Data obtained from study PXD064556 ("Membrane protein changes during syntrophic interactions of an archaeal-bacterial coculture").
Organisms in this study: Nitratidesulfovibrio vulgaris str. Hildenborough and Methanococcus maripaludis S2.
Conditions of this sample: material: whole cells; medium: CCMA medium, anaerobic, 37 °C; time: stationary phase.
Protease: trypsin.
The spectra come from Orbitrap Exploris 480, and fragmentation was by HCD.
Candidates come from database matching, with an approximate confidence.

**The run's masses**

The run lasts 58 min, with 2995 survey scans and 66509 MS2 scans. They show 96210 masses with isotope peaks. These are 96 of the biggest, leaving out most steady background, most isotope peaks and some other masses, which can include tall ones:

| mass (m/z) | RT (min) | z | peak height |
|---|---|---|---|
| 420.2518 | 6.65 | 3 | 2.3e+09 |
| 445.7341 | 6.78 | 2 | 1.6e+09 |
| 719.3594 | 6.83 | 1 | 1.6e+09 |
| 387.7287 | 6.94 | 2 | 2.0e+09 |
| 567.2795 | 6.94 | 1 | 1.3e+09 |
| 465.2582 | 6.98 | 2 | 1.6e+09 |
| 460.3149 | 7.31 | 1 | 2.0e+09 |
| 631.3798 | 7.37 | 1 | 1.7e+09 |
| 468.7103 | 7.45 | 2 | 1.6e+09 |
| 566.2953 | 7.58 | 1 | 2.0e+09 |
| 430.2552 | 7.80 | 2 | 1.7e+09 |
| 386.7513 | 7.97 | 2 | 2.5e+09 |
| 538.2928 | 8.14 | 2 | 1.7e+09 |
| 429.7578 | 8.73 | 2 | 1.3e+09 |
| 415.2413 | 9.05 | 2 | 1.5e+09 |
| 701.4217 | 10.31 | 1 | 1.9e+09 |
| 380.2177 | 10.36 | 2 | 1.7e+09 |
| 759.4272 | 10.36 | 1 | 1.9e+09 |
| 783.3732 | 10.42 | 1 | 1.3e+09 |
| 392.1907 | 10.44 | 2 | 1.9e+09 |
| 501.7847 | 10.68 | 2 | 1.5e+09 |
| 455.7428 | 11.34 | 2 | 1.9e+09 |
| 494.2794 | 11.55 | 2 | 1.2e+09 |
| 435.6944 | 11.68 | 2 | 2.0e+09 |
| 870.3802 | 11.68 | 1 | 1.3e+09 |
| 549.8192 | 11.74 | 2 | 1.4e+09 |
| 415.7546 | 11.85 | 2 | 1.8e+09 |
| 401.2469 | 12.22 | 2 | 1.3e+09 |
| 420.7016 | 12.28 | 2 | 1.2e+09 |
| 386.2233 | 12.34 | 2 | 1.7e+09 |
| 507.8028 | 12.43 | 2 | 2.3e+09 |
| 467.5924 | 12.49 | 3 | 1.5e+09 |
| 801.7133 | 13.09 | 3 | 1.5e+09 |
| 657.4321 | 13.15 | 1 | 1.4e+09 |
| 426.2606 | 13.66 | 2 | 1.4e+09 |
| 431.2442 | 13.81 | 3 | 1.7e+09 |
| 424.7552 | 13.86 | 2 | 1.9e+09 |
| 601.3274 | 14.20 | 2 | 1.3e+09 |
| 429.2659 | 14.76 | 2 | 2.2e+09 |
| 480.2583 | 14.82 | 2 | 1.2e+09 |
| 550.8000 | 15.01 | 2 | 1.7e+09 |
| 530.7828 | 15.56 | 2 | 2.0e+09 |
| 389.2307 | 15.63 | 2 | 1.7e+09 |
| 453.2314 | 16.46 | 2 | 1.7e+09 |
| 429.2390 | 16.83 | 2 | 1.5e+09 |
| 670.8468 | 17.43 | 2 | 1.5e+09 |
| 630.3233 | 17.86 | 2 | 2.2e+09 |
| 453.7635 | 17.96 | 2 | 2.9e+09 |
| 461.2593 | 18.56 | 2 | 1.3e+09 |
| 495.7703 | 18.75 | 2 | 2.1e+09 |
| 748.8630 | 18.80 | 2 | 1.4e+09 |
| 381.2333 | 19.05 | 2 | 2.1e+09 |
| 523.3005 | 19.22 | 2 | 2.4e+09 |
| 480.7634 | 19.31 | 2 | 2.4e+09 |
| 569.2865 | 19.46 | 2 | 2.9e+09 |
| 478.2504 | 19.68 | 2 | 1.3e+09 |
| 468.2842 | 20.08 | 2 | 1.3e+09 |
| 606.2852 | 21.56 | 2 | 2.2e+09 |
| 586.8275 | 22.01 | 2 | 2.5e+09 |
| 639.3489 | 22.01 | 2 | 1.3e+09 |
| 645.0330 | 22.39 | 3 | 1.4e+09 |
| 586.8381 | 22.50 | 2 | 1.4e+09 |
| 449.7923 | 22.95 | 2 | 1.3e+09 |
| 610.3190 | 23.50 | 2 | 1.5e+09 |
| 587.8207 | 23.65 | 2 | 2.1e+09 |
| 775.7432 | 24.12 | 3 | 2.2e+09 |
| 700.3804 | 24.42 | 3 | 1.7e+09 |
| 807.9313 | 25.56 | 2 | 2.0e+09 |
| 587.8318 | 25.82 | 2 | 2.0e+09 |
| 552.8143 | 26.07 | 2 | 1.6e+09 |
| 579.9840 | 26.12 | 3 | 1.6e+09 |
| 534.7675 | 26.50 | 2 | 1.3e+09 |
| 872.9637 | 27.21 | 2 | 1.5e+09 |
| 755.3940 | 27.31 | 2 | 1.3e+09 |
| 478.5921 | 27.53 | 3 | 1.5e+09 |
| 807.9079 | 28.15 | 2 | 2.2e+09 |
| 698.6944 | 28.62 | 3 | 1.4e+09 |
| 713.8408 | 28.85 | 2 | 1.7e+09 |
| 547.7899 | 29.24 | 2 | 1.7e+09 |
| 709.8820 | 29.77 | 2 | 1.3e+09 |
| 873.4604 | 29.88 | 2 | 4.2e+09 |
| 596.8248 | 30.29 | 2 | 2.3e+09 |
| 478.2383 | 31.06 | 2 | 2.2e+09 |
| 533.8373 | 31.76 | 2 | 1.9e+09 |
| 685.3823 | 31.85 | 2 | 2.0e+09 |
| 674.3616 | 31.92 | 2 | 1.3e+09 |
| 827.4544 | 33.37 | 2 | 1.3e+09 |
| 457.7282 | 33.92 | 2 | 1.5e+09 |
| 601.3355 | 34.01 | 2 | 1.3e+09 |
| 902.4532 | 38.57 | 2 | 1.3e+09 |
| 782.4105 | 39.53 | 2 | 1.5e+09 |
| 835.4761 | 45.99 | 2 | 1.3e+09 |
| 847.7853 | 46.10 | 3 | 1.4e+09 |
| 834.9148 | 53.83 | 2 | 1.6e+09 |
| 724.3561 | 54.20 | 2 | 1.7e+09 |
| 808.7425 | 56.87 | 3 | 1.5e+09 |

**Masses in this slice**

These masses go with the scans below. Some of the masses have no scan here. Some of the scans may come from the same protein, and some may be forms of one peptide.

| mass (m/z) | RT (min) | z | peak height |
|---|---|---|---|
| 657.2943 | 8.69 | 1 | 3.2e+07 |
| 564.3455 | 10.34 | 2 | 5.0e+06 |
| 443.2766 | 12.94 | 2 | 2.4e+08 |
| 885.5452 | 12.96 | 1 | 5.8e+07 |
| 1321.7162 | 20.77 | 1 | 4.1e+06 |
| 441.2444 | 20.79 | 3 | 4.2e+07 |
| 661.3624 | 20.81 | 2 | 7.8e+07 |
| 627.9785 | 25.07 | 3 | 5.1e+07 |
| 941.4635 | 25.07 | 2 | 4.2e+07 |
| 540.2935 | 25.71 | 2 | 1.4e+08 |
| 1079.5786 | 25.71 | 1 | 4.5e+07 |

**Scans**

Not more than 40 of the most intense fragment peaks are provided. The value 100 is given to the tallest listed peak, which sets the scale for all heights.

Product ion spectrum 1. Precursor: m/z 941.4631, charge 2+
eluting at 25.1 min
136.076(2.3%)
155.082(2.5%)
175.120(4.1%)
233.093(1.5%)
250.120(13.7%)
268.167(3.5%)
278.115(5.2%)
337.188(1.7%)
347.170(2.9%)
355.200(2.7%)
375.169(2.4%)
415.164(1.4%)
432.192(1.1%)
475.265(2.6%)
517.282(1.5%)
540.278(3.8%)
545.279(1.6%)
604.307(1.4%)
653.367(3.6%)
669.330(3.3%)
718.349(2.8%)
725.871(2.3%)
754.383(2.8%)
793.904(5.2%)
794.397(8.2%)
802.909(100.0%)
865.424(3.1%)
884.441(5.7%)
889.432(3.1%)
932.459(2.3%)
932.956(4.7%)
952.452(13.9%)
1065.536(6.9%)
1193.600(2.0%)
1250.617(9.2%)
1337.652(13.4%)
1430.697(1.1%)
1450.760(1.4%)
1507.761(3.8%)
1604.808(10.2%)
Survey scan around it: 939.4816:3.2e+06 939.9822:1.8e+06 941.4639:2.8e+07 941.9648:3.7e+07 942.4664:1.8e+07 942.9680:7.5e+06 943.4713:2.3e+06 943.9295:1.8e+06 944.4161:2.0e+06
Ions assigned:
y1	175.12
y3	347.17
y4	475.27
y5	604.31
y6	718.35
y7	865.42
y8	952.45
y9	1065.54
y10	1193.60
y11	1250.62
y12	1337.65
y12++	669.33
y13++	725.87
y14	1507.76
y14++	754.38
y15	1604.81
y15++	802.91
y16++	884.44
b2	278.12
b3	375.17
b4	432.19
b5	545.28
y15-H2O++	793.90
y15-NH3++	794.40
b4-NH3	415.16
a2	250.12
a5	517.28
p-H2O++	932.46
p-NH3++	932.96
int(PG)	155.08
int(PGL)	268.17
int(PGLS)	355.20
int(PGLSGQ)	540.28
immonium Y	136.08
Proposed peptide: NYPGLSGQISFNEKGDR
Certainty: 99%
From: Amino acid ABC transporter, periplasmic-binding protein (DVU_0712, Q72E67, Nitratidesulfovibrio vulgaris)

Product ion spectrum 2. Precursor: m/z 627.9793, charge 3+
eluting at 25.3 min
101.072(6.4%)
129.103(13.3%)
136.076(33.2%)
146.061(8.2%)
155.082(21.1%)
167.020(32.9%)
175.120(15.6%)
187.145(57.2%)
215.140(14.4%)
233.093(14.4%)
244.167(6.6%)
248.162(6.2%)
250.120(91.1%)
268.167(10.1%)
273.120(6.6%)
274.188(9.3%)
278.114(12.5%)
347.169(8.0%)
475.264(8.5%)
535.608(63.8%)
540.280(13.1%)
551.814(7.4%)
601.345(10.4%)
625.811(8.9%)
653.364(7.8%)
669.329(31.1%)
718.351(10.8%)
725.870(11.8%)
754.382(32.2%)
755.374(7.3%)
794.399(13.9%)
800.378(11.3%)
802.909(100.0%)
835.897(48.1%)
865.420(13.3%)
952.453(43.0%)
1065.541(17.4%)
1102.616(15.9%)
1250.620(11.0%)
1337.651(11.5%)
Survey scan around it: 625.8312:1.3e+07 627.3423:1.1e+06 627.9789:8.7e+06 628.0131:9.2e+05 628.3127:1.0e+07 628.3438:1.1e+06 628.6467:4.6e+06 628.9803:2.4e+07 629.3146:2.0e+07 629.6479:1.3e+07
The same neutral mass as scan 1, at another charge and at about the same time. Recurring here: scan 1's y8, y9, y11, y12, y12++, y13++, y14++ and y15++.
Ions assigned:
y1	175.12
y3	347.17
y4	475.26
y6	718.35
y7	865.42
y8	952.45
y9	1065.54
y11	1250.62
y11++	625.81
y12	1337.65
y12++	669.33
y13++	725.87
y14++	754.38
y15++	802.91
y15+++	535.61
b2	278.11
y2-NH3	273.12
y15-NH3++	794.40
a2	250.12
int(PG)	155.08
int(PGL)	268.17
int(PGLSGQ)	540.28
immonium Q	101.07
immonium Y	136.08
Proposed peptide: NYPGLSGQISFNEKGDR
Certainty: 99%
From: Amino acid ABC transporter, periplasmic-binding protein (DVU_0712, Q72E67, Nitratidesulfovibrio vulgaris)

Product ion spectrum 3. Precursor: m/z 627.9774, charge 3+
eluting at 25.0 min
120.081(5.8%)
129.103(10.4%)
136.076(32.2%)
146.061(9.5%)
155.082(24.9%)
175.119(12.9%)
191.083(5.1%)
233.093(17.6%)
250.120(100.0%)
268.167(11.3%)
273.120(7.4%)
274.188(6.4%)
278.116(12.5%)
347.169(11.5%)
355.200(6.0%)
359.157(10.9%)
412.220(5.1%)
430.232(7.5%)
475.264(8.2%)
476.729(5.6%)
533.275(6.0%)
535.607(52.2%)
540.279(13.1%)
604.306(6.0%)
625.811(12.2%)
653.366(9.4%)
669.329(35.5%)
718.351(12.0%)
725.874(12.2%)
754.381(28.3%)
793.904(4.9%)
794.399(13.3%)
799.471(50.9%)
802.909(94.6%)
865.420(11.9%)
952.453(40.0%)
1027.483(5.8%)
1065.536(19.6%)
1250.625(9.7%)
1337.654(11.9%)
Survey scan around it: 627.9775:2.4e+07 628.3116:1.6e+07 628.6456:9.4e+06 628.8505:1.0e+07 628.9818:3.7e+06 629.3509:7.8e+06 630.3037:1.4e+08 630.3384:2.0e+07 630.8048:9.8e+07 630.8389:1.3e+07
Same neutral mass as scan 1, at another charge and at about the same time. Recurring here: that scan's y8, y9, y11, y12, y12++, y13++, y14++ and y15++.
Ions assigned:
y1	175.12
y3	347.17
y4	475.26
y5	604.31
y6	718.35
y7	865.42
y8	952.45
y8++	476.73
y9	1065.54
y9++	533.28
y11	1250.63
y11++	625.81
y12	1337.65
y12++	669.33
y13++	725.87
y14++	754.38
y15++	802.91
y15+++	535.61
b2	278.12
y2-NH3	273.12
y15-H2O++	793.90
y15-NH3++	794.40
a2	250.12
int(PG)	155.08
int(PGL)	268.17
int(PGLS)	355.20
int(PGLSG)	412.22
int(PGLSGQ)	540.28
immonium F	120.08
immonium Y	136.08
Proposed peptide: NYPGLSGQISFNEKGDR
Certainty: 99%
From: Amino acid ABC transporter, periplasmic-binding protein (DVU_0712, Q72E67, Nitratidesulfovibrio vulgaris)

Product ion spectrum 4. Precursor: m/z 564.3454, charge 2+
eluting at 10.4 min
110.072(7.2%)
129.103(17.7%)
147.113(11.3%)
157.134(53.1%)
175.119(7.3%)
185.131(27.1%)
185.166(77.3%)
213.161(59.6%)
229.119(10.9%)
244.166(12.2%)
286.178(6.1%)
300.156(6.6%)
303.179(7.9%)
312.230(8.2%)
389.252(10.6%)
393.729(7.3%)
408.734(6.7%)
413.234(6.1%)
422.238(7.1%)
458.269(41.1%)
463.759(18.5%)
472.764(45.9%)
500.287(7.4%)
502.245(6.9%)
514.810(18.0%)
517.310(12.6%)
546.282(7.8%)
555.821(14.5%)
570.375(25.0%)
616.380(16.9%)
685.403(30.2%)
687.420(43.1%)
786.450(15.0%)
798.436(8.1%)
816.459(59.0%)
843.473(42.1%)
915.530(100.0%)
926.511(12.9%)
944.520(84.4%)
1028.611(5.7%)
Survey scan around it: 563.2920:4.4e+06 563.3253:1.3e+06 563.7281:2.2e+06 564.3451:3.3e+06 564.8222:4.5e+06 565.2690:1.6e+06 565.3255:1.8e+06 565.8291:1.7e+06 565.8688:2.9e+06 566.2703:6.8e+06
Ions assigned:
y1	147.11
y4	389.25
y5	517.31
y6	616.38
y7	687.42
y8	816.46
y8++	408.73
y9	915.53
y9++	458.27
y10	1028.61
y10++	514.81
b2	213.16
b3	312.23
y1-H2O	129.10
y5-NH3	500.29
a2	185.17
int(VE)	229.12
int(VEA)	300.16
Proposed peptide: VIVEAVQKGGK
Certainty: 99%
From: Amino acid ABC transporter, periplasmic-binding protein (DVU_0712, Q72E67, Nitratidesulfovibrio vulgaris)

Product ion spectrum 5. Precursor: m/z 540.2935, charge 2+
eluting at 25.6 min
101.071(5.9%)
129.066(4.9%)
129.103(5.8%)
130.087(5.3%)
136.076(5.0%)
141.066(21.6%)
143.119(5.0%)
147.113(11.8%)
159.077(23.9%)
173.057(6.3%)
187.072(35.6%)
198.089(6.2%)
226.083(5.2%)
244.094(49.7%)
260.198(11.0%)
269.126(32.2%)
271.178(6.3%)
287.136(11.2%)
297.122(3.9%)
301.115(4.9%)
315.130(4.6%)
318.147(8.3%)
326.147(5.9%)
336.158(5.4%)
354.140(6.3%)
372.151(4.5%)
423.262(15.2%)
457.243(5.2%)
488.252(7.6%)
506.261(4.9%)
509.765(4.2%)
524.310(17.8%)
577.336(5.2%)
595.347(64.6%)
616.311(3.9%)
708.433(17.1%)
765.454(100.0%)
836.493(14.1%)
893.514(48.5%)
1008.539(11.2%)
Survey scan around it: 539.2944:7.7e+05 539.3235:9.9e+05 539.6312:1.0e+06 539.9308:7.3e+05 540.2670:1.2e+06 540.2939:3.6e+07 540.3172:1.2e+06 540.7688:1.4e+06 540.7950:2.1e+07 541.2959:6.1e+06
Ions assigned:
y1	147.11
y2	260.20
y3	423.26
y4	524.31
y5	595.35
y6	708.43
y7	765.45
y8	836.49
y9	893.51
y10	1008.54
b2	187.07
b3	244.09
b4	315.13
b5	372.15
y1-H2O	129.10
y1-NH3	130.09
y5-H2O	577.34
b3-H2O	226.08
b4-H2O	297.12
b5-H2O	354.14
a2	159.08
a4	287.14
int(GA-CO)	101.07
int(GA)	129.07
int(DG)	173.06
int(DGAG)	301.12
int(ATY-H2O)	318.15
int(ATY)	336.16
immonium Y	136.08
Proposed peptide: ADGAGIATYLK
Certainty: 99%
From: Amino acid ABC transporter, periplasmic-binding protein (DVU_0712, Q72E67, Nitratidesulfovibrio vulgaris)

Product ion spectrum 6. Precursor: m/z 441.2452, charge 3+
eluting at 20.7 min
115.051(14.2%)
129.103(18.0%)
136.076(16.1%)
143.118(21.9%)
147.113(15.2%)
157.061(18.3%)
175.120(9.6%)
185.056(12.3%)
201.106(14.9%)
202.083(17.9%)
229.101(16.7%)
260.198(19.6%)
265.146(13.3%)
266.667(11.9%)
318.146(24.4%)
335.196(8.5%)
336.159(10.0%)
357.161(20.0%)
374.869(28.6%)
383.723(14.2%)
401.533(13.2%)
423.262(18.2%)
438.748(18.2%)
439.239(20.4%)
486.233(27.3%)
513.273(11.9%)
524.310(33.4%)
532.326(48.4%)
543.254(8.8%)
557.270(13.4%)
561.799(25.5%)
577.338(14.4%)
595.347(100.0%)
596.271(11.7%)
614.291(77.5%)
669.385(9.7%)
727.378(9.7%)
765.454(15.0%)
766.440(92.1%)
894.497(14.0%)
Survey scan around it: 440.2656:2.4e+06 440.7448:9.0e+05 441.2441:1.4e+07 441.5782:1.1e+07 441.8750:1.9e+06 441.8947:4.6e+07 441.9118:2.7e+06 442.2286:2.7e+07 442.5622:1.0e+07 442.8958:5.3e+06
Against scan 5, the neutral mass is about 242.14 Da heavier. The peaks in common include scan 5's y1, y2, y3, y4, y5 and y7. Shifted by that mass: scan 5's b3 to 486.23 (b6 here), b4 to 557.27 (b7 here), b5 to 614.29 (b8 here).
Ions assigned:
y1	147.11
y2	260.20
y3	423.26
y4	524.31
y5	595.35
y7	765.45
b2	115.05
b6	486.23
b7	557.27
b8	614.29
b9	727.38
y1-H2O	129.10
y5-H2O	577.34
y9-NH3++	438.75
int(ATY-H2O)	318.15
int(ATY)	336.16
immonium Y	136.08
Proposed peptide: GGKADGAGIATYLK
Certainty: 99%
From: Amino acid ABC transporter, periplasmic-binding protein (DVU_0712, Q72E67, Nitratidesulfovibrio vulgaris)
Another precursor seems to contribute: SNPMQPHPLFR [z=3] - y1 175.12, b2 202.08, y4 532.33, y5 669.39, y6 766.44, y7 894.50

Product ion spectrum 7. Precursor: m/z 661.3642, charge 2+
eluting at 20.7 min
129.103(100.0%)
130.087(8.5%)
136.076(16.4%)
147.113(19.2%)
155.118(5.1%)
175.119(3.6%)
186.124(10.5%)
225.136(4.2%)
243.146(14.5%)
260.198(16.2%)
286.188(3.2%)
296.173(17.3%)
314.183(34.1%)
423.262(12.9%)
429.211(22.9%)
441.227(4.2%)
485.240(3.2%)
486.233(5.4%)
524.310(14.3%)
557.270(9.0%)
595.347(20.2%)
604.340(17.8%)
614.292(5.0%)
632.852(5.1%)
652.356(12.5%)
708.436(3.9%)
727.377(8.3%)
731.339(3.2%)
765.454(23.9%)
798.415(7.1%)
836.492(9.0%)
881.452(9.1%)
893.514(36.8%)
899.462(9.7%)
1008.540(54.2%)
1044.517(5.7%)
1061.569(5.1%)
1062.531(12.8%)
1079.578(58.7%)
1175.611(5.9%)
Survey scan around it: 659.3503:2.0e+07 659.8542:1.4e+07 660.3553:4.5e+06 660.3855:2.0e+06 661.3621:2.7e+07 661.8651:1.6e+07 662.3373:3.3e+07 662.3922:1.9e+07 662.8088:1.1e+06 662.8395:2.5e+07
The same neutral mass as scan 6, at another charge and at about the same time. Shared peaks include scan 6's b8, b9, y1, y2, y3, y4, y5 and y7.
Ions assigned:
y1	147.11
y2	260.20
y3	423.26
y4	524.31
y5	595.35
y6	708.44
y7	765.45
y8	836.49
y9	893.51
y10	1008.54
y11	1079.58
y12++	604.34
y13++	632.85
b3	243.15
b4	314.18
b5	429.21
b6	486.23
b7	557.27
b8	614.29
b9	727.38
b10	798.42
b11	899.46
b12	1062.53
b13	1175.61
y1-H2O	129.10
y1-NH3	130.09
y11-H2O	1061.57
b3-H2O	225.14
b4-H2O	296.17
b11-H2O	881.45
b11-H2O++	441.23
b12-H2O	1044.52
a4	286.19
p-H2O++	652.36
int(GK)	186.12
immonium Y	136.08
Proposed peptide: GGKADGAGIATYLK
Certainty: 99%
From: Amino acid ABC transporter, periplasmic-binding protein (DVU_0712, Q72E67, Nitratidesulfovibrio vulgaris)

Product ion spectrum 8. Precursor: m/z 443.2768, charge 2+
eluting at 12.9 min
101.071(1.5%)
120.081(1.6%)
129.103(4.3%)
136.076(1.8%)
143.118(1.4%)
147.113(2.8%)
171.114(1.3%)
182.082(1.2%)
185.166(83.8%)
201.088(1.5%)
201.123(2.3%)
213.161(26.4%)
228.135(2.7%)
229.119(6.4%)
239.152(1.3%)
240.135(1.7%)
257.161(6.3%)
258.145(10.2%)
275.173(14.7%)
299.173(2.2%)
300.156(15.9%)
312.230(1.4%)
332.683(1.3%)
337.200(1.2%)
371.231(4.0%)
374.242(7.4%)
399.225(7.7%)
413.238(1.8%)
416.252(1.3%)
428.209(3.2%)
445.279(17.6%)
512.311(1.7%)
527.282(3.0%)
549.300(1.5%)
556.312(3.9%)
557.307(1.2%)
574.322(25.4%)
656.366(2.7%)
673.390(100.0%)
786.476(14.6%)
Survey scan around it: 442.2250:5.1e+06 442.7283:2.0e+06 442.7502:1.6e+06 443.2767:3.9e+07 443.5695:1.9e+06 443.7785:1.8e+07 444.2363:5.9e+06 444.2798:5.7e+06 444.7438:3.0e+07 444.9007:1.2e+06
Relative to scan 4, the neutral mass is about 242.14 Da lighter. The peaks in common include scan 4's b2, b3 and y1. Shifted by that mass: that scan's y5 to 275.17 (y2 here), y6 to 374.24 (y3 here), y7 to 445.28 (y4 here), y8 to 574.32 (y5 here), y9 to 673.39 (y6 here).
Ions assigned:
y1	147.11
y2	275.17
y3	374.24
y4	445.28
y5	574.32
y6	673.39
y6++	337.20
y7	786.48
b2	213.16
b3	312.23
b5	512.31
y1-H2O	129.10
y2-H2O	257.16
y2-NH3	258.15
y5-H2O	556.31
y6-NH3	656.37
a2	185.17
int(AV-CO)	143.12
int(AV)	171.11
int(EA)	201.09
int(VE-CO)	201.12
int(VQ)	228.14
int(VE)	229.12
int(AVQ)	299.17
int(VEA)	300.16
int(VEAV)	399.23
int(IVEA)	413.24
immonium Q	101.07
Proposed peptide: VIVEAVQK
Certainty: 99%
From: Amino acid ABC transporter, periplasmic-binding protein (DVU_0712, Q72E67, Nitratidesulfovibrio vulgaris)

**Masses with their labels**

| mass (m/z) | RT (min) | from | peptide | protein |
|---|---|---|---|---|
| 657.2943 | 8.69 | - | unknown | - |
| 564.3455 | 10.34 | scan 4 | VIVEAVQKGGK | Amino acid ABC transporter, periplasmic-binding protein (Q72E67) |
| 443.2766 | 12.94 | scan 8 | VIVEAVQK | Amino acid ABC transporter, periplasmic-binding protein (Q72E67) |
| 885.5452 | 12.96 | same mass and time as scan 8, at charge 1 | VIVEAVQK | Amino acid ABC transporter, periplasmic-binding protein (Q72E67) |
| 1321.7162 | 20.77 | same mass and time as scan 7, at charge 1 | GGKADGAGIATYLK | Amino acid ABC transporter, periplasmic-binding protein (Q72E67) |
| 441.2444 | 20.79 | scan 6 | GGKADGAGIATYLK | Amino acid ABC transporter, periplasmic-binding protein (Q72E67) |
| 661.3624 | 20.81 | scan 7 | GGKADGAGIATYLK | Amino acid ABC transporter, periplasmic-binding protein (Q72E67) |
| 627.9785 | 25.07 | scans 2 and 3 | NYPGLSGQISFNEKGDR | Amino acid ABC transporter, periplasmic-binding protein (Q72E67) |
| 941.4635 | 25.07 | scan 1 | NYPGLSGQISFNEKGDR | Amino acid ABC transporter, periplasmic-binding protein (Q72E67) |
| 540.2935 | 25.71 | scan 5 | ADGAGIATYLK | Amino acid ABC transporter, periplasmic-binding protein (Q72E67) |
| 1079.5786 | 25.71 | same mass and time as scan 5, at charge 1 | ADGAGIATYLK | Amino acid ABC transporter, periplasmic-binding protein (Q72E67) |

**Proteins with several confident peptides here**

- Scans 1, 2, 3, 4, 5, 6, 7 and 8: 5 peptides of Amino acid ABC transporter, periplasmic-binding protein (DVU_0712, Q72E67, Nitratidesulfovibrio vulgaris). These scans cover residues 314-335 and 340-356 of its 376 residues.